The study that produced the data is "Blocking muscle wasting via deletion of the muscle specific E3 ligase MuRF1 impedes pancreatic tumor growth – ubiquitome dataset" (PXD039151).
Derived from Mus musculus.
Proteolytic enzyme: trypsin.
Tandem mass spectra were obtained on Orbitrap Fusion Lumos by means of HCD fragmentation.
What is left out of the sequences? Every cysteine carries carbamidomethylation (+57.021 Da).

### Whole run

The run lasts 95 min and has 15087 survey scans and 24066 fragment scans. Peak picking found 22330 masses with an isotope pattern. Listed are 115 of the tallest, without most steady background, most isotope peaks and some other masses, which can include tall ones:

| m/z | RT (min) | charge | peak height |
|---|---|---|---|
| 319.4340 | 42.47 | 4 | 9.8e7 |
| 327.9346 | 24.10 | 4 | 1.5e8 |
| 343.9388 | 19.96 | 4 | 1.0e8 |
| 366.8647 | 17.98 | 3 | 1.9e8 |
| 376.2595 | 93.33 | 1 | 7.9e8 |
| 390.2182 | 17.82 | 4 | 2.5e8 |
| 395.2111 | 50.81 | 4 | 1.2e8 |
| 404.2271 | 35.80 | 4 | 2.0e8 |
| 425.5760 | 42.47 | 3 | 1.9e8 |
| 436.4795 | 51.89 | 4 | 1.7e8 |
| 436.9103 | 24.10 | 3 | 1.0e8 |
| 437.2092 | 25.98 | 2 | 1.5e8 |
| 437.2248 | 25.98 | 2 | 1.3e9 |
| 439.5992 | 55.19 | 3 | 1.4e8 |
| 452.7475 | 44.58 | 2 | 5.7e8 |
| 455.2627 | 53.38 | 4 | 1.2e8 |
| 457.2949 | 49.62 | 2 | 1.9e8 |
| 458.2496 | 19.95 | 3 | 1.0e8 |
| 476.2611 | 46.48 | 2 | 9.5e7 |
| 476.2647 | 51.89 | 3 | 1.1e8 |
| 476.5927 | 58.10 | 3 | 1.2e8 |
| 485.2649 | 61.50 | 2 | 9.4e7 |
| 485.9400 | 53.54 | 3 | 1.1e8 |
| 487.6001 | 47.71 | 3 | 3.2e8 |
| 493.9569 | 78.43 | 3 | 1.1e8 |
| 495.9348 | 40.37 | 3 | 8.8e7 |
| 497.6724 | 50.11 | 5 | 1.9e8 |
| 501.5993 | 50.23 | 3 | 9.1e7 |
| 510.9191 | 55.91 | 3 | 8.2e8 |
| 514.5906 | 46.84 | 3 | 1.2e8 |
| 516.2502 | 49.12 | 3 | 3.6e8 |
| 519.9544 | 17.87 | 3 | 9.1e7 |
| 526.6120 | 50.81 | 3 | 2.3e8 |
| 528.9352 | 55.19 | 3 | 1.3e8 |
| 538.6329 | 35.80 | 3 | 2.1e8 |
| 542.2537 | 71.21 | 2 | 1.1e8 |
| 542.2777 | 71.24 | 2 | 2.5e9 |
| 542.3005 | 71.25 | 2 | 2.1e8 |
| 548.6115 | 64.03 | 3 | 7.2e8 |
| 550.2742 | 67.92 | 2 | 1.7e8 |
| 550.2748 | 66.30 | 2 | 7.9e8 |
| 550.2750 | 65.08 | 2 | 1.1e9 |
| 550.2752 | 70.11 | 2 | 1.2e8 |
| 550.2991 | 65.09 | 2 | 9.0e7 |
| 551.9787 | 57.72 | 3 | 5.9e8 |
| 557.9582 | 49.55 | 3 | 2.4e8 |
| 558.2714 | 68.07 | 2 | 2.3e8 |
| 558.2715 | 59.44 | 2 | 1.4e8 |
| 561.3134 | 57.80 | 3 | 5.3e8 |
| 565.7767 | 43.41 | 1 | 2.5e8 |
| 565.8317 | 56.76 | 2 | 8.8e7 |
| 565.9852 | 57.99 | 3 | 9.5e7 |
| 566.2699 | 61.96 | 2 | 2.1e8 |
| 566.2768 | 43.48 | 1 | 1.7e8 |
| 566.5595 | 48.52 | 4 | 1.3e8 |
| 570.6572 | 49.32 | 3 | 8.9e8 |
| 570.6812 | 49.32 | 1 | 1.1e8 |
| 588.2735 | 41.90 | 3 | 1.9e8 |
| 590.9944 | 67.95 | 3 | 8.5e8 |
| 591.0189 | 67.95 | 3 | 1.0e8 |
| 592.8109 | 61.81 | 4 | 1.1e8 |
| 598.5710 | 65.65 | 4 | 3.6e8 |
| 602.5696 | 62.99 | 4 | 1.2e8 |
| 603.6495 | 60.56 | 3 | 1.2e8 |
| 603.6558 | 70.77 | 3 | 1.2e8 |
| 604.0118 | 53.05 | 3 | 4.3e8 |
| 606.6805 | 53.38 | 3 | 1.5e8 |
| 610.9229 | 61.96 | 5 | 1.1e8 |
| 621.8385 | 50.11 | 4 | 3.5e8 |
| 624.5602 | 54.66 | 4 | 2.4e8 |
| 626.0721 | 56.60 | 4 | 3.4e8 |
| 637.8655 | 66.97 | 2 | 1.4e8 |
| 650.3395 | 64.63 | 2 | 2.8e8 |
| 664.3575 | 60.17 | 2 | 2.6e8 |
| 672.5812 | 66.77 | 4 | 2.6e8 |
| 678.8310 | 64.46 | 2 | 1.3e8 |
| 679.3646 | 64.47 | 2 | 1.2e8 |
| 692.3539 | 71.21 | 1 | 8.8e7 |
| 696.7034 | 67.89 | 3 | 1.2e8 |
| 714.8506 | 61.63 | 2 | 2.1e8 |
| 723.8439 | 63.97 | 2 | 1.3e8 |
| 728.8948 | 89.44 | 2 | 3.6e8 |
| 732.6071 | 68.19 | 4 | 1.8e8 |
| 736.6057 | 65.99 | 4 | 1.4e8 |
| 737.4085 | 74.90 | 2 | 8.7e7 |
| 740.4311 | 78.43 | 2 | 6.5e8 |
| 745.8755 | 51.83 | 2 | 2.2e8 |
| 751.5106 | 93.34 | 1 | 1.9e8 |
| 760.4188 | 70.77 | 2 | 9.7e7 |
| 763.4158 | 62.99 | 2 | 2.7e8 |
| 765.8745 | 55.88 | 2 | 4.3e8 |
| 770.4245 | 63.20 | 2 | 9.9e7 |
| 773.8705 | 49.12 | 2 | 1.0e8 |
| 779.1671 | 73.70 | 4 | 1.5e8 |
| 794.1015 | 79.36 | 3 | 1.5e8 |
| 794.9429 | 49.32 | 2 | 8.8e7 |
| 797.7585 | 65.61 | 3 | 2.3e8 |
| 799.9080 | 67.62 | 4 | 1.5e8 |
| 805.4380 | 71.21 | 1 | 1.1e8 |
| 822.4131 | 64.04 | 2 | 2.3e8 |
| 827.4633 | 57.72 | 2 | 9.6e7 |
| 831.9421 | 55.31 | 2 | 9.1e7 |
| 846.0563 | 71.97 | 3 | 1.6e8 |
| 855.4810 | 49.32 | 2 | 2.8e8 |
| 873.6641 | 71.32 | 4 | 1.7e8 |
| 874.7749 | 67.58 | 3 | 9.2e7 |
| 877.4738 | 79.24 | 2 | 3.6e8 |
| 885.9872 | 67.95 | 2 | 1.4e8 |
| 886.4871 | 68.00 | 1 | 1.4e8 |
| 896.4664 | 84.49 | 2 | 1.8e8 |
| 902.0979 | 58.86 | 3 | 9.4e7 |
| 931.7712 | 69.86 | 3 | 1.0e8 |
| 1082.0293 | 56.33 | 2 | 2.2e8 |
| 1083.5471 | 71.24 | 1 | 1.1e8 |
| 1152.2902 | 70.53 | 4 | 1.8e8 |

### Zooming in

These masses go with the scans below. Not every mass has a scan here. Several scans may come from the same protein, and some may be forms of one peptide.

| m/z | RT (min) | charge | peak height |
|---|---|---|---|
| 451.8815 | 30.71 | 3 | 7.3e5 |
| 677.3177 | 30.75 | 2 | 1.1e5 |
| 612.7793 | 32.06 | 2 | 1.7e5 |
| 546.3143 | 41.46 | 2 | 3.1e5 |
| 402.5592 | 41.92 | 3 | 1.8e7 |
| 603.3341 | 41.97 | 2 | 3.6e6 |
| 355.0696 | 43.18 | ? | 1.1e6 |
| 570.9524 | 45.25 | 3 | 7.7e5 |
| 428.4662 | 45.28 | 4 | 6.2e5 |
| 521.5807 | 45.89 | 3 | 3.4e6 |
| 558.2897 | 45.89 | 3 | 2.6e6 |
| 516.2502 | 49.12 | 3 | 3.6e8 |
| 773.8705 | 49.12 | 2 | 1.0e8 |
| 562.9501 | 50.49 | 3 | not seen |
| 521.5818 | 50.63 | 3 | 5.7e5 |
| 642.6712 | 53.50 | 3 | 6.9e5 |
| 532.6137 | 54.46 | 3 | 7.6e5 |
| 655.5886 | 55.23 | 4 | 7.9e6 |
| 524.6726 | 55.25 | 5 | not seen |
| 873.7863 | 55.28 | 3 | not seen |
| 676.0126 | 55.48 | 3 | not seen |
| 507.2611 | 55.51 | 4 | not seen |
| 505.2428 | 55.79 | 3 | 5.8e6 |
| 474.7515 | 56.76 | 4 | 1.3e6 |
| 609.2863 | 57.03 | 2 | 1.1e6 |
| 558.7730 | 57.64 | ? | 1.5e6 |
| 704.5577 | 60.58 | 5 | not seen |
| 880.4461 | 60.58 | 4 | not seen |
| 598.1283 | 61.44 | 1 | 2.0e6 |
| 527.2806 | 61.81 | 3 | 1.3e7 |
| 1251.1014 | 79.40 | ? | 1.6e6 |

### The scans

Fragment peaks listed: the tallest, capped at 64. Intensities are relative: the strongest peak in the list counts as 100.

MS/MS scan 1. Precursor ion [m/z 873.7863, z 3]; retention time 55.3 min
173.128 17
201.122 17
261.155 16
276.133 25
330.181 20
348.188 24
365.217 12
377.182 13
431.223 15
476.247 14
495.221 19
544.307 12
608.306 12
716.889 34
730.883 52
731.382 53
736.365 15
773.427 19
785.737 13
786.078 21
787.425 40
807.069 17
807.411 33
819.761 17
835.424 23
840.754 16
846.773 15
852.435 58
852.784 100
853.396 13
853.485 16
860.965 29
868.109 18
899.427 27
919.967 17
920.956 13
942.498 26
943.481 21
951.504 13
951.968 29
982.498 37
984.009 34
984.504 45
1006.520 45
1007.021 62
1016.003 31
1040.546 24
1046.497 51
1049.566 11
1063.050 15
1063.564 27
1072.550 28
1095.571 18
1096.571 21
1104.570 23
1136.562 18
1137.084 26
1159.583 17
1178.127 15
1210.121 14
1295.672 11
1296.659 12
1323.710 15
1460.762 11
Possible sequences:
1. VTFQLKAERSYHIFYQIM[Oxidation]SNK	confident, 99%
Peak assignments: 1007.021 = y16-H2O^2, 852.435 = b14-NH3^2, 731.382 = b12^2 13C, 730.883 = b12^2, 1046.497 = y8, 1006.520 = b16^2, 984.504 = y16-CH4SO^2 13C, 787.425 = b13^2, 982.498 = y8-CH4SO, 984.009 = y16-CH4SO^2, 1016.003 = y16^2, 860.965 = b14^2, 951.968 = y15^2, 1072.550 = y17^2, 1063.564 = y17-H2O^2, 899.427 = y7, 942.498 = b15^2, 276.133 = internal FQ, 348.188 = b3, 1040.546 = y17-CH4SO^2, 835.424 = y7-CH4SO, 330.181 = b3-H2O, 495.221 = y4, 1136.562 = b18^2, 868.109 = prec-NH3^3, 201.122 = b2, 919.967 = y15-CH4SO^2, 173.128 = a2, 1159.583 = y9, 261.155 = y2, 431.223 = y4-CH4SO, 736.365 = y6, 1063.050 = b17^2, 1323.710 = b11, 476.247 = b4, 1210.121 = y19^2, 377.182 = internal TFQ, 608.306 = y5, 544.307 = y5-CH4SO, 1296.659 = y10, 1460.762 = b12

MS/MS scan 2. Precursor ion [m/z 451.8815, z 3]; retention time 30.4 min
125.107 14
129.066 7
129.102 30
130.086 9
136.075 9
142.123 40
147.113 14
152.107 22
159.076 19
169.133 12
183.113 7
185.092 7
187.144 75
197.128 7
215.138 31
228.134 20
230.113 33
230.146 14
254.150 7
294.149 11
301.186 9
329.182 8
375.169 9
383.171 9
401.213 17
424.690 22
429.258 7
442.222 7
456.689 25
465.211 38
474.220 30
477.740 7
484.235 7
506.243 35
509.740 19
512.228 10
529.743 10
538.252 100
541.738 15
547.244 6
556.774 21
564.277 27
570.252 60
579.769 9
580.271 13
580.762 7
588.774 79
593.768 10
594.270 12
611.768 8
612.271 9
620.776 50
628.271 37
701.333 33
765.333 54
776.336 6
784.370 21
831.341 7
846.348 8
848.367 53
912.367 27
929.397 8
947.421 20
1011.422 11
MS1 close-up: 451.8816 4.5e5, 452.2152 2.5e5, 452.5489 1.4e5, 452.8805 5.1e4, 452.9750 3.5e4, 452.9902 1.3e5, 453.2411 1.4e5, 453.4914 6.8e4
Possible sequences:
1. LTGAVM[Oxidation]HYGNM[Oxidation]K	confident, 99%
Peak assignments: 538.252 = y10-CH4SO^2, 588.774 = y11-CH4SO^2, 187.144 = a2, 570.252 = y10^2, 765.333 = y6, 848.367 = y7-CH4SO, 620.776 = y11^2, 465.211 = y4, 628.271 = y5, 701.333 = y6-CH4SO, 230.113 = internal TGA, 215.138 = b2, 129.102 = y1-H2O, 912.367 = y7, 564.277 = y5-CH4SO, 456.689 = y7^2, 424.690 = y7-CH4SO^2, 228.134 = internal GAV, 509.740 = y9-CH4SO^2, 401.213 = y4-CH4SO, 541.738 = y9^2, 147.113 = y1, 294.149 = y2, 383.171 = y6^2, 130.086 = y1-NH3, 136.075 = Imm-Y, 612.271 = y11-H2O^2 13C, 375.169 = internal GAVM[Oxidation], 329.182 = internal TGAV, 611.768 = y11-H2O^2, 197.128 = b2-H2O, 254.150 = b3-H2O

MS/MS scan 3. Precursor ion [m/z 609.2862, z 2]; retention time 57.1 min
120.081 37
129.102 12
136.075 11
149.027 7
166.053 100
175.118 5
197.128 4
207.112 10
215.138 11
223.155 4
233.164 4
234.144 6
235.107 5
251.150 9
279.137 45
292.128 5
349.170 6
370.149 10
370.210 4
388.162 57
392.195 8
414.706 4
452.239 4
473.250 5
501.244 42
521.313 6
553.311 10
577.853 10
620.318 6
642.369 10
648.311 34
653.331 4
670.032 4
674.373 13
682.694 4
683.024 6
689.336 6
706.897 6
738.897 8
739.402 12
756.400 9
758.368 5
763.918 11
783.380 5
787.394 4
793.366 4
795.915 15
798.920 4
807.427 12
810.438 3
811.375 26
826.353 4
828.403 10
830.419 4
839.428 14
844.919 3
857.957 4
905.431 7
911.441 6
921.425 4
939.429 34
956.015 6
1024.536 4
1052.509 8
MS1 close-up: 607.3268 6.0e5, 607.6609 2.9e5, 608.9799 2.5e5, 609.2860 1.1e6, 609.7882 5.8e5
Possible sequences:
1. SYHIFYQIM[Oxidation]	confident, 99%
Peak assignments: 166.053 = y1, 388.162 = b3, 279.137 = y2, 501.244 = b4, 120.081 = Imm-F, 648.311 = b5, 939.429 = b7, 811.375 = b6, 136.075 = Imm-Y, 215.138 = y2-CH4SO, 370.149 = b3-H2O, 251.150 = internal HI, 1052.509 = b8, 911.441 = a7, 620.318 = a5, 292.128 = internal YQ, 783.380 = a6, 473.250 = a4, 921.425 = b7-H2O, 793.366 = b6-H2O, 653.331 = y5-CH4SO, 223.155 = internal HI-CO

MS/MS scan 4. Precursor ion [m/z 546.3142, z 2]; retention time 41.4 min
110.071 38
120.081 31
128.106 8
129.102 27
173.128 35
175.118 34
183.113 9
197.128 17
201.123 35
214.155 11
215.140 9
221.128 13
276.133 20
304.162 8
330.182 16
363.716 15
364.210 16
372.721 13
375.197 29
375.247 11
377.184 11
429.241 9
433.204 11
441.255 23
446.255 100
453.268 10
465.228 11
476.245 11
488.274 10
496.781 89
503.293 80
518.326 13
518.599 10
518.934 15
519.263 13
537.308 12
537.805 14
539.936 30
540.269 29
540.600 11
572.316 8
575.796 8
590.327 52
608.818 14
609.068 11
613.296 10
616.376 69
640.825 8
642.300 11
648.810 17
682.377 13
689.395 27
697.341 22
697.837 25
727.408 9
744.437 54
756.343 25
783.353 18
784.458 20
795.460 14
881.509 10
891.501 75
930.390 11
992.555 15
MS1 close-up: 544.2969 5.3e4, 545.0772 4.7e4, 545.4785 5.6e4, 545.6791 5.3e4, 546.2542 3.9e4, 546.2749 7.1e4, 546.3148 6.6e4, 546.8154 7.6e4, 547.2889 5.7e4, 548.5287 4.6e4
Compared with scan 1, the neutral mass is about 1527.72 Da lighter. Shared peaks include that scan's b2 and b4. Shifted by that mass, divided by the ion's charge: scan 1's y19^2 to 446.255 (y7^2 here).
Possible sequences:
1. VTFQLKAER	confident, 99%
Peak assignments: 446.255 = y7^2, 496.781 = y8^2, 503.293 = y4, 891.501 = y7, 616.376 = y5, 744.437 = y6, 201.123 = b2, 173.128 = a2, 175.118 = y1, 120.081 = Imm-F, 375.197 = y3, 276.133 = internal FQ, 330.182 = b3-H2O, 364.210 = y6-NH3^2, 992.555 = y8, 363.716 = y6-H2O^2, 537.805 = prec-NH3^2, 372.721 = y6^2, 537.308 = prec-H2O^2, 377.184 = internal TFQ, 476.245 = b4, 183.113 = b2-H2O, 727.408 = y6-NH3, 304.162 = y2

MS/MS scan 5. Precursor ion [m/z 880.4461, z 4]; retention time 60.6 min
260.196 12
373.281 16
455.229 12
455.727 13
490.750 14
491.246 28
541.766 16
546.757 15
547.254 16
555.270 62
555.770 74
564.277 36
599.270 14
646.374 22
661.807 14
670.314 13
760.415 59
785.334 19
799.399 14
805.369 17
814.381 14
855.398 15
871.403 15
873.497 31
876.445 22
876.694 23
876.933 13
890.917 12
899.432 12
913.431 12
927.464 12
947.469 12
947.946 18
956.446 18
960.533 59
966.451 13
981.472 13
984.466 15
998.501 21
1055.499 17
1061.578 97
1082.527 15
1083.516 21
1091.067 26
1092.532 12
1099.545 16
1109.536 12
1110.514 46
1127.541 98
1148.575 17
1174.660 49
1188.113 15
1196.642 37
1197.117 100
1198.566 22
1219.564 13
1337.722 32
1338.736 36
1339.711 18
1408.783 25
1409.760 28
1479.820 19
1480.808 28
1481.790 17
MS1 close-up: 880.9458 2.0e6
Possible sequences:
1. QKQREEQAEPDGTEVADKAAYLTSLNSADLLK	confident, 99%
Peak assignments: 1127.541 = b9, 1061.578 = y10, 555.770 = b9-NH3^2, 555.270 = b9-H2O^2, 760.415 = y7, 960.533 = y9, 1174.660 = y11, 1110.514 = b9-NH3, 1338.736 = y12 13C, 564.277 = b9^2, 1337.722 = y12, 873.497 = y8, 491.246 = b8-NH3^2, 1408.783 = y13, 646.374 = y6, 998.501 = b8, 1479.820 = y14, 956.446 = b17^2, 805.369 = b14-NH3^2, 1099.545 = a9, 373.281 = y3, 1188.113 = y23-NH3^2, 1082.527 = b20-H2O^2, 490.750 = b8-H2O^2, 799.399 = b6, 661.807 = b11-NH3^2, 981.472 = b8-NH3, 455.727 = b7-NH3^2, 670.314 = b11^2, 455.229 = b7-H2O^2, 1109.536 = b9-H2O, 260.196 = y2, 927.464 = b7

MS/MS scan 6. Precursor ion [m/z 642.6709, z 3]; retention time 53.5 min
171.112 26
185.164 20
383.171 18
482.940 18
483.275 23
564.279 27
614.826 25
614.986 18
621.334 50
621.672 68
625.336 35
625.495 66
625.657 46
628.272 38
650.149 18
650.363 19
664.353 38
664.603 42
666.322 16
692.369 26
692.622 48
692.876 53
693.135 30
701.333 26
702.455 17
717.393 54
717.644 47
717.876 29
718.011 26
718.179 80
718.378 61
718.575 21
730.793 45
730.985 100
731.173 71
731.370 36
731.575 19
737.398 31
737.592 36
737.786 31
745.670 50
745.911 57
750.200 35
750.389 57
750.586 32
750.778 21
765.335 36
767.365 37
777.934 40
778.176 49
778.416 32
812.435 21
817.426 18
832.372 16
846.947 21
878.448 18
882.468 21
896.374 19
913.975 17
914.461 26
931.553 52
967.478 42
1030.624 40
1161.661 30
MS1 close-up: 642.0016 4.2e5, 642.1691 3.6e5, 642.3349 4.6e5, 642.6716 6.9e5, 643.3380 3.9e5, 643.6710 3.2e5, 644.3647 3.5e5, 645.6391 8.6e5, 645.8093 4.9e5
Possible sequences:
1. VAIYK[Methyl]LTGAVMHYGNM[Oxidation]K	unlikely, 35%
Peak assignments: 621.672 = prec-CH4SO^3 13C, 931.553 = b9, 621.334 = prec-CH4SO^3, 1030.624 = b10, 628.272 = y5, 731.370 = y13-H2O^2, 765.335 = y6, 1161.661 = b11, 564.279 = y5-CH4SO, 171.112 = b2, 701.333 = y6-CH4SO, 896.374 = y7, 878.448 = y15^2, 383.171 = y6^2, 702.455 = b6, 913.975 = y16^2, 832.372 = y7-CH4SO

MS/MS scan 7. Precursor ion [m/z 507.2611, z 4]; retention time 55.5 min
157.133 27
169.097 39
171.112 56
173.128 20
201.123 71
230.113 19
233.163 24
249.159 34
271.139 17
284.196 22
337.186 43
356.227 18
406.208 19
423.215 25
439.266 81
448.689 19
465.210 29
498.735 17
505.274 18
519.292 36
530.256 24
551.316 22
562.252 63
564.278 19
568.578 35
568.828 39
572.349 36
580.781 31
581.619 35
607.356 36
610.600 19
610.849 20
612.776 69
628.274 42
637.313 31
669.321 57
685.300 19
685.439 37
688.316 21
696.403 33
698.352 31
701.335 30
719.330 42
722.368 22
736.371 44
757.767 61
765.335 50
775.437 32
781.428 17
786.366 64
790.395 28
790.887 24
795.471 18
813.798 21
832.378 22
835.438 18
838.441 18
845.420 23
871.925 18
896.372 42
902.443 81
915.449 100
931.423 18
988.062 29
Against scan 2, the neutral mass is about 672.39 Da heavier. Recurring here: that scan's y4, y5 and y6.
Possible sequences:
1. VAIYK[GG]LTGAVMHYGNM[Oxidation]K	confident, 99%
Peak assignments: 612.776 = y11^2, 562.252 = y10^2, 669.321 = y12^2, 171.112 = b2, 765.335 = y6, 896.372 = y7, 628.274 = y5, 519.292 = internal IYK[GG], 581.619 = y14^3, 580.781 = y11-CH4SO^2, 701.335 = y6-CH4SO, 465.210 = y4, 790.395 = y13^2, 530.256 = y10-CH4SO^2, 832.378 = y7-CH4SO, 284.196 = b3, 564.278 = y5-CH4SO, 230.113 = internal TGA, 448.689 = y7^2, 871.925 = y14^2

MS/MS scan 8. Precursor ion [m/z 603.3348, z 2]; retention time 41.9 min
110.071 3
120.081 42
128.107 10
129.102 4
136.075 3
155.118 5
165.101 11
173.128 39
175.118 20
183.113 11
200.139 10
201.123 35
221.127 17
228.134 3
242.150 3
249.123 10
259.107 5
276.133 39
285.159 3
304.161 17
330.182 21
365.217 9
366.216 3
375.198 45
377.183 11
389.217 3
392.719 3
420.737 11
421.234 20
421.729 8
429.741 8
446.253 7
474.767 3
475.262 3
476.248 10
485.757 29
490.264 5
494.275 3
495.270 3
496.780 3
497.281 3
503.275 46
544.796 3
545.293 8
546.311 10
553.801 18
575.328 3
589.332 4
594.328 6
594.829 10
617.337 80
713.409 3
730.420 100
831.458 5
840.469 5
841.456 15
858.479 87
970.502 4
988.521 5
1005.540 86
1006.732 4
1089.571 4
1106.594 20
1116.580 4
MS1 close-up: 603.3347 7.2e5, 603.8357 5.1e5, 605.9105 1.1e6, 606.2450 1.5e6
Relative to scan 4, the neutral mass is about 114.04 Da heavier. Shared peaks include that scan's b2, b4, y1, y2 and y3. Shifted by that mass, divided by the ion's charge: scan 4's y4 to 617.337, y5 to 730.420, y6 to 858.479, y6^2 to 429.741, y7 to 1005.540.
Possible sequences:
1. VTFQLK[GG]AER	confident, 99%
Peak assignments: 730.420 = y5, 858.479 = y6, 1005.540 = y7, 617.337 = y4, 503.275 = y7^2, 375.198 = y3, 120.081 = Imm-F, 173.128 = a2, 276.133 = internal FQ, 201.123 = b2, 330.182 = b3-H2O, 1106.594 = y8, 175.118 = y1, 421.234 = y6-NH3^2, 553.801 = y8^2, 304.161 = y2, 221.127 = internal TF-CO, 841.456 = y6-NH3, 377.183 = internal TFQ, 420.737 = y6-H2O^2, 183.113 = b2-H2O, 476.248 = b4, 249.123 = internal TF, 545.293 = y8-NH3^2, 429.741 = y6^2, 594.328 = prec-H2O^2, 988.521 = y7-NH3, 840.469 = y6-H2O, 490.264 = internal TFQL, 589.332 = b5, 1089.571 = y8-NH3, 389.217 = internal FQL, 544.796 = y8-H2O^2, 494.275 = y7-H2O^2, 242.150 = internal QL

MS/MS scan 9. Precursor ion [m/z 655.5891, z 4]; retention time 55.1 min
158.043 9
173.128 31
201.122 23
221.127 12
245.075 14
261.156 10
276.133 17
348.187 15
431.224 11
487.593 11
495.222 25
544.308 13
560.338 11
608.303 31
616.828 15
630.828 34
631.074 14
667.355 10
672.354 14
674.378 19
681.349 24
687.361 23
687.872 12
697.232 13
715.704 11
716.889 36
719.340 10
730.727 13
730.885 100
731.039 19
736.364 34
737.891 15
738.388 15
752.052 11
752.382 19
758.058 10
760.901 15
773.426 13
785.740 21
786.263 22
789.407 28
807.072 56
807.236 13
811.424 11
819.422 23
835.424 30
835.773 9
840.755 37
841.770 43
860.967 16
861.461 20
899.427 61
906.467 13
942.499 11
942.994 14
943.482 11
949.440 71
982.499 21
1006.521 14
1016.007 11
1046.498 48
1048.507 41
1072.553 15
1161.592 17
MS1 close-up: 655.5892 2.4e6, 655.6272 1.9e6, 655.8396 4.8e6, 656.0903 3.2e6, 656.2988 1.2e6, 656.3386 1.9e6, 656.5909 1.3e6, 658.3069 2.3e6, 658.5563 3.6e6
The same neutral mass as scan 1, at another charge and at about the same time. Recurring here: scan 1's y2, y4, y5, y6, y7, y8, y16^2 and y17^2.
Possible sequences:
1. VTFQLKAERSYHIFYQIM[Oxidation]SNK	confident, 99%
Peak assignments: 730.885 = b12^2, 899.427 = y7, 807.072 = y19^3, 1046.498 = y8, 840.755 = y20^3, 736.364 = y6, 608.303 = y5, 173.128 = a2, 835.424 = y7-CH4SO, 495.222 = y4, 201.122 = b2, 982.499 = y8-CH4SO, 276.133 = internal FQ, 860.967 = b14^2, 1072.553 = y17^2, 348.187 = b3, 1006.521 = b16^2, 942.994 = b15^2 13C, 544.308 = y5-CH4SO, 1016.007 = y16^2, 487.593 = b12^3, 431.224 = y4-CH4SO, 942.499 = b15^2, 261.156 = y2, 758.058 = b18^3, 719.340 = y6-NH3

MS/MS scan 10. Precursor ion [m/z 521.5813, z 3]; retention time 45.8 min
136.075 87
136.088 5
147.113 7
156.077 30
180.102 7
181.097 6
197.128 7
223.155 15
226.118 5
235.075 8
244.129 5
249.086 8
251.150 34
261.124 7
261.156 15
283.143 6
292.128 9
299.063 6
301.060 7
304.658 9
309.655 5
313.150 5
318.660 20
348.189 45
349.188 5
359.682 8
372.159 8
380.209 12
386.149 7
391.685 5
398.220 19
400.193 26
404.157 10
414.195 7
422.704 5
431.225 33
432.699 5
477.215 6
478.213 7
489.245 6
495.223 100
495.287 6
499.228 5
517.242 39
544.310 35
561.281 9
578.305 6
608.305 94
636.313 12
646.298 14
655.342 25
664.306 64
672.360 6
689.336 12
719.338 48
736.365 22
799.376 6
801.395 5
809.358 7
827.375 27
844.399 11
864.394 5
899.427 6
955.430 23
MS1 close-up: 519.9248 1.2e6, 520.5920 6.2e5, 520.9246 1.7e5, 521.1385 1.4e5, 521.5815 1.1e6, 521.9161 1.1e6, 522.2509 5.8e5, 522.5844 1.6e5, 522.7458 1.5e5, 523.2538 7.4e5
Relative to scan 9, this peptide measures about 1056.61 Da lighter. The peaks in common include scan 9's y2, y4, y5, y6 and y7. Moved by the same mass, divided by the ion's charge: scan 9's b15^2 to 414.195 (b6^2 here), b16^2 to 478.213 (b7^2 here).
Possible sequences:
1. SYH[Oxidation]IFYQIM[Oxidation]SNK	likely, 70%
Peak assignments: 495.223 = y4, 608.305 = y5, 136.075 = Imm-Y, 664.306 = b5, 719.338 = y6-NH3, 348.189 = y3, 517.242 = b4, 544.310 = y5-CH4SO, 431.225 = y4-CH4SO, 827.375 = b6, 955.430 = b7, 736.365 = y6, 261.156 = y2, 646.298 = b5-H2O, 636.313 = a5, 404.157 = b3, 304.658 = y5^2, 292.128 = internal YQ, 359.682 = y6-H2O^2, 235.075 = internal M[Oxidation]S, 809.358 = b6-H2O, 478.213 = b7^2, 414.195 = b6^2, 386.149 = b3-H2O, 147.113 = y1, 799.376 = a6, 489.245 = a4, 899.427 = y7, 477.215 = y4-H2O, 244.129 = y2-NH3, 499.228 = b4-H2O

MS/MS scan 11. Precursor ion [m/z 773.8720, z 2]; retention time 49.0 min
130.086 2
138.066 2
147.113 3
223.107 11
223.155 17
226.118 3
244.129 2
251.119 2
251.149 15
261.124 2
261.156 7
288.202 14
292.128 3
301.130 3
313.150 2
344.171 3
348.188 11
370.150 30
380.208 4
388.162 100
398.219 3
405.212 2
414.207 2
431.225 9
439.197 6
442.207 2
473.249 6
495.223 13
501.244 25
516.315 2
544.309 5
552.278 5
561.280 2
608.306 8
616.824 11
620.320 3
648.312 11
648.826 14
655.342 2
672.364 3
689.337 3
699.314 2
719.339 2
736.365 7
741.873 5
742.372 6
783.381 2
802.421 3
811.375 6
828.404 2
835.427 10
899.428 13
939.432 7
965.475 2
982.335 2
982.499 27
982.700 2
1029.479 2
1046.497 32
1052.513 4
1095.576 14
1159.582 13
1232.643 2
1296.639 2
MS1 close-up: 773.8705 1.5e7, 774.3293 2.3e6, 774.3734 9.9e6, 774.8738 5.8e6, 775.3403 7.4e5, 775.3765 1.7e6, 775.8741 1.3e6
Relative to scan 3, this peptide measures about 329.17 Da heavier. Recurring here: that scan's b3, b4, b5, b6, b7 and b8. Shifted by that mass: scan 3's y1 to 495.223 (y4 here), y2 to 608.306 (y5 here).
Possible sequences:
1. SYHIFYQIM[Oxidation]SNK	confident, 99%
Peak assignments: 388.162 = b3, 1046.497 = y8, 370.150 = b3-H2O, 982.499 = y8-CH4SO, 501.244 = b4, 223.155 = internal HI-CO, 251.149 = internal HI, 648.826 = y10^2, 1095.576 = y9-CH4SO, 899.428 = y7, 1159.582 = y9, 495.223 = y4, 223.107 = a2, 648.312 = b5, 348.188 = y3, 616.824 = y10-CH4SO^2, 835.427 = y7-CH4SO, 431.225 = y4-CH4SO, 608.306 = y5, 939.432 = b7, 261.156 = y2, 736.365 = y6, 742.372 = prec-CH4SO^2 13C, 811.375 = b6, 439.197 = internal FYQ, 473.249 = a4, 544.309 = y5-CH4SO, 741.873 = prec-CH4SO^2, 552.278 = internal IFYQ, 1052.513 = b8, 301.130 = internal YH, 620.320 = a5, 147.113 = y1, 292.128 = internal YQ, 672.364 = y6-CH4SO, 398.219 = internal HIF, 244.129 = y2-NH3, 719.339 = y6-NH3, 1232.643 = y10-CH4SO, 1029.479 = y8-NH3, 261.124 = internal IM[Oxidation], 130.086 = y1-NH3, 561.280 = internal YHIF, 405.212 = internal YQI, 1296.639 = y10, 783.381 = a6

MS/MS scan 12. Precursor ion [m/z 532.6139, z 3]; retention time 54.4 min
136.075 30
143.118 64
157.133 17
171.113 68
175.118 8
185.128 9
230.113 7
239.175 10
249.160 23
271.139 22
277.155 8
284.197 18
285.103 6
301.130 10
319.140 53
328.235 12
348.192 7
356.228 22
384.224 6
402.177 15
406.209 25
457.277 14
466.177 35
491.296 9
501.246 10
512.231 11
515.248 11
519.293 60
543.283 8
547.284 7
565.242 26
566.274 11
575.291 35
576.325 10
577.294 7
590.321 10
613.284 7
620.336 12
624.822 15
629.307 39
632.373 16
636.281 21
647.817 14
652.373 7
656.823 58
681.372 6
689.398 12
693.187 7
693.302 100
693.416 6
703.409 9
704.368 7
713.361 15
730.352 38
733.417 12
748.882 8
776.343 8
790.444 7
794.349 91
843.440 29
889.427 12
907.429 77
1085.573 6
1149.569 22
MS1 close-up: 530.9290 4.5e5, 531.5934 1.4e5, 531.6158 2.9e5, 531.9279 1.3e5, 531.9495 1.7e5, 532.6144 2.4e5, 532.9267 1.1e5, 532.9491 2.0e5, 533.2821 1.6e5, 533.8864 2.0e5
Against scan 7, the neutral mass is about 430.20 Da lighter. Recurring here: scan 7's b2 and b3. Moved by the same mass, divided by the ion's charge: scan 7's y7 to 466.177 (y3 here), y13^2 to 575.291 (y9^2 here), y14^2 to 656.823 (y10^2 here).
Possible sequences:
1. VAIYK[GG]LTGAVM[Oxidation]HY	confident, 99%
Peak assignments: 693.302 = y6, 794.349 = y7, 907.429 = y8, 171.113 = b2, 143.118 = a2, 519.293 = internal IYK[GG], 656.823 = y10^2, 319.140 = y2, 629.307 = y6-CH4SO, 730.352 = y7-CH4SO, 466.177 = y3, 575.291 = y9^2, 136.075 = Imm-Y, 843.440 = y8-CH4SO, 565.242 = y4, 406.209 = internal YK[GG], 249.160 = internal IY-CO, 1149.569 = y9, 356.228 = internal K[GG]L, 636.281 = y5, 284.197 = b3, 157.133 = internal AI-CO, 632.373 = internal IYK[GG]L, 713.361 = y11^2, 624.822 = y10-CH4SO^2, 402.177 = y3-CH4SO, 647.817 = y10-H2O^2, 457.277 = internal K[GG]LT, 889.427 = y8-H2O, 620.336 = internal YK[GG]LT, 328.235 = internal K[GG]L-CO, 689.398 = b5, 501.246 = y4-CH4SO, 301.130 = y2-H2O, 185.128 = internal AI, 277.155 = internal IY, 776.343 = y7-H2O, 748.882 = y12^2, 348.192 = internal AIY, 230.113 = internal TGA, 285.103 = internal M[Oxidation]H, 1085.573 = y9-CH4SO

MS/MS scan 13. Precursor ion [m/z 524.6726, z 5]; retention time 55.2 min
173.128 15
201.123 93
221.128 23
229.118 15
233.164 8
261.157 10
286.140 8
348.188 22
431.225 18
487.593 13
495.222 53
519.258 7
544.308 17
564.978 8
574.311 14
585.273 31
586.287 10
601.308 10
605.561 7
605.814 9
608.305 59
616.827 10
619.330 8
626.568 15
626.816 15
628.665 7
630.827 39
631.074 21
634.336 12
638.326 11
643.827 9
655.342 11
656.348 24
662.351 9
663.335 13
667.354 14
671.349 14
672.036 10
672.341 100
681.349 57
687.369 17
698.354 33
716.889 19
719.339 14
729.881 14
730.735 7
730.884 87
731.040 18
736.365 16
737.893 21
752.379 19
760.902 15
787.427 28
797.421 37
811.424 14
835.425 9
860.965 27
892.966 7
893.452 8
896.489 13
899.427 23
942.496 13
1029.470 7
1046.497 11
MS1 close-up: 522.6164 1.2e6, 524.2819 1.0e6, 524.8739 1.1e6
Same neutral mass as scan 9, in a different charge state and at about the same time. Shared peaks include that scan's b14^2, b15^2, y2, y4, y5, y6, y7 and y8.
Possible sequences:
1. VTFQLKAERSYHIFYQIM[Oxidation]SNK	confident, 99%
Peak assignments: 201.123 = b2, 730.884 = b12^2, 608.305 = y5, 495.222 = y4, 787.427 = b13^2, 860.965 = b14^2, 899.427 = y7, 348.188 = b3, 431.225 = y4-CH4SO, 544.308 = y5-CH4SO, 736.365 = y6, 173.128 = a2, 671.349 = b16^3, 719.339 = y6-NH3, 574.311 = b14^3, 487.593 = b12^3, 942.496 = b15^2, 1046.497 = y8, 261.157 = y2, 835.425 = y7-CH4SO, 662.351 = b11^2, 628.665 = b15^3, 1029.470 = y8-NH3

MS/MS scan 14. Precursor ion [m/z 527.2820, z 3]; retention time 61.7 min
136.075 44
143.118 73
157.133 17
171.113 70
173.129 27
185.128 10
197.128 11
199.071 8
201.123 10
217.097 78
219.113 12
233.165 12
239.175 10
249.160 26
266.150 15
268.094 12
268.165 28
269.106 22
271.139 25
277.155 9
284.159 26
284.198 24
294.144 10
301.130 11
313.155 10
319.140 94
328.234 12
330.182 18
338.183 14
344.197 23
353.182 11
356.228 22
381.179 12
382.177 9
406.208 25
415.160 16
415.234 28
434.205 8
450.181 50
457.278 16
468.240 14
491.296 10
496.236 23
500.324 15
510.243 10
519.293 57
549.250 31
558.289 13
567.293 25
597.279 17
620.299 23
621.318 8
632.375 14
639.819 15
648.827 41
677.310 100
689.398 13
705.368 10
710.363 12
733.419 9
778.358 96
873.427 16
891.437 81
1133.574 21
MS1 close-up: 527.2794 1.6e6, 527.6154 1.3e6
Compared with scan 12, this peptide measures about 16.00 Da lighter. The peaks in common include scan 12's b2, b3, b5 and y2. Shifted by that mass: that scan's y3 to 450.181, y4 to 549.250, y6 to 677.310, y7 to 778.358, y8 to 891.437.
Possible sequences:
1. VAIYK[GG]LTGAVMHY	confident, 99%
Peak assignments: 677.310 = y6, 778.358 = y7, 319.140 = y2, 891.437 = y8, 143.118 = a2, 171.113 = b2, 519.293 = internal IYK[GG], 450.181 = y3, 136.075 = Imm-Y, 648.827 = y10^2, 549.250 = y4, 249.160 = internal IY-CO, 567.293 = y9^2, 406.208 = internal YK[GG], 284.198 = b3, 356.228 = internal K[GG]L, 269.106 = internal MH, 1133.574 = y9, 157.133 = internal AI-CO, 873.427 = y8-H2O, 457.278 = internal K[GG]LT, 639.819 = y10-H2O^2, 632.375 = internal IYK[GG]L, 558.289 = y9-H2O^2, 689.398 = b5, 328.234 = internal K[GG]L-CO, 301.130 = y2-H2O, 185.128 = internal AI, 705.368 = y11^2, 277.155 = internal IY

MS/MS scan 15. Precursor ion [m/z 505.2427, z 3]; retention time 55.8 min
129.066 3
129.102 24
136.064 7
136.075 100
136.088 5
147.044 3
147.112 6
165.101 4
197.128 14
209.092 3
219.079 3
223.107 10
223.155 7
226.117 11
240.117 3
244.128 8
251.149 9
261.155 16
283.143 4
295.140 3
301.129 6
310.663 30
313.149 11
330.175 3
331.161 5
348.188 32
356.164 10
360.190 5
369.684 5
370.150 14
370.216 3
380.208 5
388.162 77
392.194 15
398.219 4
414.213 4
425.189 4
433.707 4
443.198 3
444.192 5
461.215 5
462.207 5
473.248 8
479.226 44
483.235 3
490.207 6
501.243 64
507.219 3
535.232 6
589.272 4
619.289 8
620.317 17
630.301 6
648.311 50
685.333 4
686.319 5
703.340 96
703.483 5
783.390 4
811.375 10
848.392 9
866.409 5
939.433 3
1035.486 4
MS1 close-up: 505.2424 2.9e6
Against scan 11, this peptide measures about 33.02 Da lighter. The peaks in common include that scan's b3, b4, b5, b6, y1, y2 and y3. Moved by the same mass: that scan's y6 to 703.340, y7 to 866.409.
Possible sequences:
1. SYHIFYQ[Ammonia-loss]IMSNK	likely, 65%
Peak assignments: 136.075 = Imm-Y, 703.340 = y6, 388.162 = b3, 501.243 = b4, 648.311 = b5, 479.226 = y4, 348.188 = y3, 129.102 = y1-H2O, 620.317 = a5, 261.155 = y2, 370.150 = b3-H2O, 811.375 = b6, 356.164 = internal Q[Ammonia-loss]IM, 223.107 = a2, 848.392 = y7-H2O, 251.149 = internal HI, 244.128 = y2-NH3, 473.248 = a4, 223.155 = internal HI-CO, 147.112 = y1, 630.301 = b5-H2O, 301.129 = internal YH, 461.215 = y4-H2O, 331.161 = y3-NH3, 866.409 = y7, 686.319 = y6-NH3, 425.189 = y7-NH3^2, 414.213 = internal YHI, 398.219 = internal HIF, 685.333 = y6-H2O, 1035.486 = b8, 433.707 = y7^2, 219.079 = internal MS, 483.235 = b4-H2O, 240.117 = y4^2, 330.175 = y3-H2O

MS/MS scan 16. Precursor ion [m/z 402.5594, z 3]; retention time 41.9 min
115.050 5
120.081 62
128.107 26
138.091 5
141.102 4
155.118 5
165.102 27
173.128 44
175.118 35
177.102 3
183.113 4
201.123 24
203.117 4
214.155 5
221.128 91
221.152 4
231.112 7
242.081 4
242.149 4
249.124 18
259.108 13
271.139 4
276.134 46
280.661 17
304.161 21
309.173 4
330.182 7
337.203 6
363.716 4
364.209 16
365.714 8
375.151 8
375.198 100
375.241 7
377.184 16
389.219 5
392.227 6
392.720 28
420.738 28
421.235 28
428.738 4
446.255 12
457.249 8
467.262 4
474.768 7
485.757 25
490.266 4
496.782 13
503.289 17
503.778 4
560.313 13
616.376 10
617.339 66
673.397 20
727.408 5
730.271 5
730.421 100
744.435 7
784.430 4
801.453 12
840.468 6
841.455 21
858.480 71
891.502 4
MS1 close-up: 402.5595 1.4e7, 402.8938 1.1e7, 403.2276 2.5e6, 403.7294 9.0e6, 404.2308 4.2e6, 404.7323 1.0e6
Same neutral mass as scan 8, at another charge and at about the same time. Recurring here: that scan's b2, y1, y2, y3, y4, y5 and y6.
Possible sequences:
1. VTFQLK[GG]AER	confident, 99%
Peak assignments: 730.421 = y5, 375.198 = y3, 221.128 = internal TF-CO, 858.480 = y6, 617.339 = y4, 120.081 = Imm-F, 276.134 = internal FQ, 173.128 = a2, 175.118 = y1, 421.235 = y6-H2O^2 13C, 420.738 = y6-H2O^2, 201.123 = b2, 304.161 = y2, 841.455 = y6-NH3, 249.124 = internal TF, 377.184 = internal TFQ, 365.714 = y5^2, 330.182 = b3-H2O, 231.112 = internal TF-H2O, 840.468 = y6-H2O, 389.219 = internal FQL, 214.155 = internal QL-CO, 183.113 = b2-H2O, 309.173 = y4^2, 490.266 = internal TFQL, 242.149 = internal QL

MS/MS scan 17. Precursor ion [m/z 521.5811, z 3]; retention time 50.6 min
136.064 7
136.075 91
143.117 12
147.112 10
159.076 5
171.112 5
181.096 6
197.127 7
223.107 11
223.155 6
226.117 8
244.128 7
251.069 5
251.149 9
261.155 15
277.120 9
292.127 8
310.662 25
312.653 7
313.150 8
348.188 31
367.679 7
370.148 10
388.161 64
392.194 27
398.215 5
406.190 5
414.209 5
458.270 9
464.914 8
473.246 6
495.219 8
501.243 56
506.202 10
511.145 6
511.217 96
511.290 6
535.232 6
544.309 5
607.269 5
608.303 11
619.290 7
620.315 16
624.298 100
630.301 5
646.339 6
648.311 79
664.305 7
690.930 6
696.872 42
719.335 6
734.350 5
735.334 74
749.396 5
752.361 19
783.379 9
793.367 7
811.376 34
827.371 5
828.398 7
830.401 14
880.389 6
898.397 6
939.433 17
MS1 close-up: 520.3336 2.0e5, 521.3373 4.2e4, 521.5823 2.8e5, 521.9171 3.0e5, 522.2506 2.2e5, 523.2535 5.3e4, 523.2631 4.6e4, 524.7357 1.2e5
Compared with scan 11, the neutral mass is about 15.99 Da heavier. Recurring here: scan 11's b3, b4, b5, b6, b7, y1, y2 and y3. Moved by the same mass: scan 11's y4 to 511.217, y5 to 624.298, y6 to 752.361.
Possible sequences:
1. SYHIFYQIM[Dioxidation]SNK	probable, 90%
Peak assignments: 624.298 = y5, 511.217 = y4, 136.075 = Imm-Y, 648.311 = b5, 735.334 = y6-NH3, 388.161 = b3, 501.243 = b4, 811.376 = b6, 348.188 = y3, 752.361 = y6, 939.433 = b7, 620.315 = a5, 261.155 = y2, 223.107 = a2, 147.112 = y1, 370.148 = b3-H2O, 783.379 = a6, 277.120 = internal IM[Dioxidation], 251.149 = internal HI, 292.127 = internal YQ, 367.679 = y6-H2O^2, 244.128 = y2-NH3, 312.653 = y5^2, 793.367 = b6-H2O, 223.155 = internal HI-CO, 473.246 = a4, 898.397 = y7-NH3, 251.069 = internal M[Dioxidation]S, 734.350 = y6-H2O, 398.215 = internal HIF, 406.190 = b6^2, 630.301 = b5-H2O, 607.269 = y5-NH3

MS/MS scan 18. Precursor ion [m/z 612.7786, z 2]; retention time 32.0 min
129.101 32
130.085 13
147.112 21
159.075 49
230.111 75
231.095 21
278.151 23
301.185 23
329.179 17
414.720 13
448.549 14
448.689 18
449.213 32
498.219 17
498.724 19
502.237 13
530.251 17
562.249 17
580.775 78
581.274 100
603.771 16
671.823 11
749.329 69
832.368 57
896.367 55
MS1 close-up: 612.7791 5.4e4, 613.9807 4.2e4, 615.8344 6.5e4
Against scan 7, this peptide measures about 801.47 Da lighter. The peaks in common include that scan's y7, y7^2 and y10^2.
Possible sequences:
1. TGAVM[Oxidation]HYGNMK	confident, 99%
Peak assignments: 581.274 = prec-CH4SO^2 13C, 580.775 = prec-CH4SO^2, 230.111 = b3, 749.329 = y6, 832.368 = y7-CH4SO, 896.367 = y7, 159.075 = b2, 129.101 = y1-H2O, 449.213 = y4, 278.151 = y2, 301.185 = a4, 147.112 = y1, 498.724 = y8^2 13C, 448.689 = y7^2, 562.249 = y10^2, 498.219 = y8^2, 530.251 = y10-CH4SO^2, 329.179 = b4, 603.771 = prec-H2O^2, 130.085 = y1-NH3

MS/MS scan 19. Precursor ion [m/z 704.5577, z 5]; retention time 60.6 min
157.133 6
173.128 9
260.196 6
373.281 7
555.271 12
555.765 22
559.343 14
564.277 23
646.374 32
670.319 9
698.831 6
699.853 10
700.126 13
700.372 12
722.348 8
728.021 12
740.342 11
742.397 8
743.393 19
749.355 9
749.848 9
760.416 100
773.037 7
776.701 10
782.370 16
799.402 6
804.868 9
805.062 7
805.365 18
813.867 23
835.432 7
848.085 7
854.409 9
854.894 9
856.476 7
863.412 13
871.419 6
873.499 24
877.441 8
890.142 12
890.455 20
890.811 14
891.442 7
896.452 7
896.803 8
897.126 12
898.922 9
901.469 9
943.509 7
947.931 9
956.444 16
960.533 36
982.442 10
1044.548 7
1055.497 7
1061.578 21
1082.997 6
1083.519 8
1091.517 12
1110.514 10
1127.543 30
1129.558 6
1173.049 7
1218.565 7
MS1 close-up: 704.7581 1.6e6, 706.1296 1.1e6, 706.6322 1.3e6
Same neutral mass as scan 5, at another charge and at about the same time. Shared peaks include that scan's b17^2, y2, y3, y6, y7, y8, y9 and y10.
Possible sequences:
1. QKQREEQAEPDGTEVADKAAYLTSLNSADLLK	confident, 99%
Peak assignments: 760.416 = y7, 960.533 = y9, 646.374 = y6, 1127.543 = b9, 873.499 = y8, 564.277 = b9^2, 813.867 = b14^2, 555.765 = b9-NH3^2, 1061.578 = y10, 743.393 = y7-NH3, 805.365 = b14-NH3^2, 782.370 = b21^3, 956.444 = b17^2, 559.343 = y5, 863.412 = b15^2, 555.271 = b9-H2O^2, 1091.517 = b20^2, 728.021 = b20^3, 740.342 = b13-H2O^2, 1110.514 = b9-NH3, 854.409 = b15-H2O^2, 804.868 = b14-H2O^2, 670.319 = b11^2, 749.355 = b13^2, 898.922 = b16^2, 947.931 = b17-NH3^2, 854.894 = b15-NH3^2, 742.397 = y7-H2O, 373.281 = y3, 856.476 = y8-NH3, 943.509 = y9-NH3, 1044.548 = y10-NH3, 1173.049 = b21^2, 799.402 = b6, 1082.997 = b20-NH3^2, 698.831 = b12^2, 260.196 = y2

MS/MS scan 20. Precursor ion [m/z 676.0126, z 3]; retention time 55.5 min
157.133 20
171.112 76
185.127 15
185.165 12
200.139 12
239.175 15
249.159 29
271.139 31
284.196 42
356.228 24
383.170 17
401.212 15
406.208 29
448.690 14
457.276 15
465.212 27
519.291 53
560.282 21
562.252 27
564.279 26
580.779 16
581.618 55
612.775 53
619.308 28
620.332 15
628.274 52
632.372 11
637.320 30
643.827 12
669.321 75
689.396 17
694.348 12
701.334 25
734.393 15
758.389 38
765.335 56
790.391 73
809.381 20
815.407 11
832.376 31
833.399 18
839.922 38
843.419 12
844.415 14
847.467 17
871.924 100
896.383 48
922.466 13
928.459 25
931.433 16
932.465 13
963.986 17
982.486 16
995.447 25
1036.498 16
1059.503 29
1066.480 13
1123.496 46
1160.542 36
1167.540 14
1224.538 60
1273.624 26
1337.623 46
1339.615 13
Same neutral mass as scan 7, at another charge and at about the same time. The peaks in common include that scan's y7, y7^2, y10^2, y11^2, y12^2, y13^2, y14^2 and y14^3.
Possible sequences:
1. VAIYK[GG]LTGAVMHYGNM[Oxidation]K	confident, 99%
Peak assignments: 871.924 = y14^2, 171.112 = b2, 669.321 = y12^2, 790.391 = y13^2, 1224.538 = y11, 765.335 = y6, 581.618 = y14^3, 519.291 = internal IYK[GG], 612.775 = y11^2, 628.274 = y5, 896.383 = y7, 1337.623 = y12, 1123.496 = y10, 284.196 = b3, 758.389 = y13-CH4SO^2, 839.922 = y14-CH4SO^2, 1160.542 = y11-CH4SO, 832.376 = y7-CH4SO, 637.320 = y12-CH4SO^2, 406.208 = internal YK[GG], 1059.503 = y10-CH4SO, 619.308 = y15^3, 465.212 = y4, 562.252 = y10^2, 564.279 = y5-CH4SO, 1273.624 = y12-CH4SO, 995.447 = y8, 928.459 = y15^2, 701.334 = y6-CH4SO, 356.228 = internal K[GG]L, 157.133 = internal AI-CO, 383.170 = y6^2, 963.986 = y16^2, 689.396 = b5, 580.779 = y11-CH4SO^2, 185.127 = internal AI, 401.212 = y4-CH4SO, 457.276 = internal K[GG]LT, 448.690 = y7^2, 1066.480 = y9, 632.372 = internal IYK[GG]L

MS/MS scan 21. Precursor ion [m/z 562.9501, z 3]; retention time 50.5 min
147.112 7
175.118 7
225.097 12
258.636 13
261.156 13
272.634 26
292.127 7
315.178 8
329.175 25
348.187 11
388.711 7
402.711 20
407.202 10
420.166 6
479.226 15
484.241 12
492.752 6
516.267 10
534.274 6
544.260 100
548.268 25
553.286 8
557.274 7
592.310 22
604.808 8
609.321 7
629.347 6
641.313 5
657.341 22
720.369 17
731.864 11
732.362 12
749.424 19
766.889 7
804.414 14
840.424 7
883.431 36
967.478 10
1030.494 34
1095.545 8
Relative to scan 17, this peptide measures about 124.11 Da heavier. Shared peaks include that scan's y1, y2 and y3.
Possible sequences:
1. RSYHIFYQIMSNK	confident, 99%
Peak assignments: 544.260 = b4, 883.431 = y7, 1030.494 = y8, 272.634 = b4^2, 548.268 = b8^2, 329.175 = b5^2, 657.341 = b5, 592.310 = y5, 402.711 = b6^2, 720.369 = y6, 479.226 = y4, 804.414 = b6, 261.156 = y2, 484.241 = b7^2, 348.187 = y3, 516.267 = a4, 407.202 = b3, 967.478 = b7, 604.808 = b9^2, 147.112 = y1, 557.274 = prec-NH3^3, 292.127 = internal YQ, 629.347 = a5

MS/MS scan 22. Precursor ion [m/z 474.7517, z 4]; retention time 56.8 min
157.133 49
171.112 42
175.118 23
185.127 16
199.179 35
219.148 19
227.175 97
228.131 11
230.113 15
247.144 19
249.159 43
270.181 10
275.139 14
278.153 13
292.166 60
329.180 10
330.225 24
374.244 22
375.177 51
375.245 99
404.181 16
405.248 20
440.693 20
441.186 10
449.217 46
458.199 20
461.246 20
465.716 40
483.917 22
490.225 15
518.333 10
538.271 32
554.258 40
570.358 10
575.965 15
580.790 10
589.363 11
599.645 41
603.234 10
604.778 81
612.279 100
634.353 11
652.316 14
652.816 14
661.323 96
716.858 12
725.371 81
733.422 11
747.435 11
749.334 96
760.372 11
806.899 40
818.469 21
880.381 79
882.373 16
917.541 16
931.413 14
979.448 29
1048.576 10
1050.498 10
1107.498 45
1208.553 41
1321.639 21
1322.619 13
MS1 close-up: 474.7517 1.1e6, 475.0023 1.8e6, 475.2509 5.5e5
Compared with scan 7, the neutral mass is about 130.04 Da lighter. Shared peaks include scan 7's b2. Moved by the same mass, divided by the ion's charge: scan 7's y13^2 to 725.371, y14^2 to 806.899, y14^3 to 538.271.
Possible sequences:
1. VAIYKLTGAVMHYGNMK	confident, 99%
Peak assignments: 612.279 = y5, 749.334 = y6, 661.323 = y12^2, 604.778 = y11^2, 725.371 = y13^2, 880.381 = y7, 292.166 = internal YK, 375.177 = y6^2, 157.133 = internal AI-CO, 449.217 = y4, 1107.498 = y10, 171.112 = b2, 1208.553 = y11, 599.645 = y16^3, 554.258 = y10^2, 806.899 = y14^2, 538.271 = y14^3, 979.448 = y8, 483.917 = y13^3, 1321.639 = y12, 440.693 = y7^2, 405.248 = internal IYK, 185.127 = internal AI, 917.541 = b9, 490.225 = y8^2, 230.113 = internal TGA, 575.965 = y15^3, 652.816 = y12-NH3^2, 652.316 = y12-H2O^2, 278.153 = y2, 716.858 = y13-NH3^2, 634.353 = b12-NH3^2, 329.180 = internal TGAV, 518.333 = internal IYKL

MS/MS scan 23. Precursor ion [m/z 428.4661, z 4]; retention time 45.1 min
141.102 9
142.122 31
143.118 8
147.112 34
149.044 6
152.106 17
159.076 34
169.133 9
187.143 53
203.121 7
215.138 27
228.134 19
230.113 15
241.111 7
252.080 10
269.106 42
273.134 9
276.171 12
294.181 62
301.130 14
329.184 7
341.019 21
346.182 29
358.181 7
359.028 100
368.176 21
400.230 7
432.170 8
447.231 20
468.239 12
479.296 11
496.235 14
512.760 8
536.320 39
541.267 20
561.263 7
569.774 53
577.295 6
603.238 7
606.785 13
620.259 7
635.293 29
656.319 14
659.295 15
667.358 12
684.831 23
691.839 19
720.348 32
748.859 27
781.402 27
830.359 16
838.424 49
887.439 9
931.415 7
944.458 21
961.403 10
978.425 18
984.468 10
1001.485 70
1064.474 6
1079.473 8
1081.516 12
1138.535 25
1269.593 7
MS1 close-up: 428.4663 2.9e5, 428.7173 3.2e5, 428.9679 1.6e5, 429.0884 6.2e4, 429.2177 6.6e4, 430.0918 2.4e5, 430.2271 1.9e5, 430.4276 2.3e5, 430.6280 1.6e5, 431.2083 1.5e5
Against scan 2, this peptide measures about 357.21 Da heavier. Shared peaks include scan 2's b2 and y1. Shifted by that mass, divided by the ion's charge: that scan's y7 to 1269.593 (y9 here), y7^2 to 635.293 (y9^2 here), y9^2 to 720.348 (y11^2 here), y10^2 to 748.859 (y12^2 here).
Possible sequences:
1. LTGAVMHYGNMK[GG]FK	confident, 99%
Peak assignments: 1001.485 = y7, 294.181 = y2, 569.774 = y8^2, 187.143 = a2, 838.424 = y6, 269.106 = internal MH, 536.320 = y3, 147.112 = y1, 159.076 = internal TG, 720.348 = y11^2, 635.293 = y9^2, 781.402 = y5, 748.859 = y12^2, 215.138 = b2, 1138.535 = y8, 684.831 = y10^2, 368.176 = internal VMH, 228.134 = internal GAV, 230.113 = internal TGA, 301.130 = internal HY, 667.358 = y4, 276.171 = y2-H2O, 984.468 = y7-NH3, 273.134 = internal HY-CO, 432.170 = internal MHY, 329.184 = internal TGAV, 1269.593 = y9, 561.263 = y8-NH3^2, 241.111 = internal MH-CO

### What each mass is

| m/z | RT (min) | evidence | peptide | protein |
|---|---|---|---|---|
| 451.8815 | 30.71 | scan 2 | LTGAVM[Oxidation]HYGNM[Oxidation]K | Myh4 (or a close relative) |
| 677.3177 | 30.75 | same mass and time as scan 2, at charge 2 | LTGAVM[Oxidation]HYGNM[Oxidation]K | Myh4 (or a close relative) |
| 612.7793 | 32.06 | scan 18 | TGAVM[Oxidation]HYGNMK | Myh4 (or a close relative) |
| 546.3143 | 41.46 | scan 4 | VTFQLKAER | Myh4 (or a close relative) |
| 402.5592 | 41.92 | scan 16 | VTFQLK[GG]AER | Myh4 (or a close relative) |
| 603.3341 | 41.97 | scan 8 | VTFQLK[GG]AER | Myh4 (or a close relative) |
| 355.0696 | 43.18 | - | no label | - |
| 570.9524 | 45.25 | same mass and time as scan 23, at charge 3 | LTGAVMHYGNMK[GG]FK | Myh4 (or a close relative) |
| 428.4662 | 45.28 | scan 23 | LTGAVMHYGNMK[GG]FK | Myh4 (or a close relative) |
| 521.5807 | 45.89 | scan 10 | SYH[Oxidation]IFYQIM[Oxidation]SNK (uncertain) | Myh4 (or a close relative), if the peptide is right |
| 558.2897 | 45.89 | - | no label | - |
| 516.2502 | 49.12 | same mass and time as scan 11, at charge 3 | SYHIFYQIM[Oxidation]SNK | Myh4 (or a close relative) |
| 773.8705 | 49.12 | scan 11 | SYHIFYQIM[Oxidation]SNK | Myh4 (or a close relative) |
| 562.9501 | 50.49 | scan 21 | RSYHIFYQIMSNK | Myh4 (or a close relative) |
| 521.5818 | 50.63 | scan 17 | SYHIFYQIM[Dioxidation]SNK | Myh4 (or a close relative) |
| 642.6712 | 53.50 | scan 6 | VAIYK[Methyl]LTGAVMHYGNM[Oxidation]K (only a guess) | Myh4, if the peptide is right |
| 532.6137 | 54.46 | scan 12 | VAIYK[GG]LTGAVM[Oxidation]HY | Myh4 |
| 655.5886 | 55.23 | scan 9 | VTFQLKAERSYHIFYQIM[Oxidation]SNK | Myh4 (or a close relative) |
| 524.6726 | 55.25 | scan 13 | VTFQLKAERSYHIFYQIM[Oxidation]SNK | Myh4 (or a close relative) |
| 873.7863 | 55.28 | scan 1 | VTFQLKAERSYHIFYQIM[Oxidation]SNK | Myh4 (or a close relative) |
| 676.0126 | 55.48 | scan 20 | VAIYK[GG]LTGAVMHYGNM[Oxidation]K | Myh4 |
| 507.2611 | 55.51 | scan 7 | VAIYK[GG]LTGAVMHYGNM[Oxidation]K | Myh4 |
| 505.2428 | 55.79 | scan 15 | SYHIFYQ[Ammonia-loss]IMSNK (uncertain) | Myh4 (or a close relative), if the peptide is right |
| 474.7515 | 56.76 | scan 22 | VAIYKLTGAVMHYGNMK | Myh4 |
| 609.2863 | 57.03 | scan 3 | SYHIFYQIM[Oxidation] | Myh4 (or a close relative) |
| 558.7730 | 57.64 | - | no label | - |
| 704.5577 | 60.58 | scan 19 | QKQREEQAEPDGTEVADKAAYLTSLNSADLLK | Myh4 |
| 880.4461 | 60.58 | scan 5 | QKQREEQAEPDGTEVADKAAYLTSLNSADLLK | Myh4 |
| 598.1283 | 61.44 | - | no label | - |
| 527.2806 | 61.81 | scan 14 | VAIYK[GG]LTGAVMHY | Myh4 |
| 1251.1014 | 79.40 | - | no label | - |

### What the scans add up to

- Scans 1, 2, 3, 4, 5, 7, 8, 9, 11, 12, 13, 14, 16, 17, 18, 19, 20, 21, 22 and 23: 11 peptides of Myosin-4 (Myh4, Q5SX39). These scans cover residues 276-296 and 350-400 of its 1939 residues. 8 of the peptides could also come from a close relative. Scans 6, 10 and 15 may belong here too.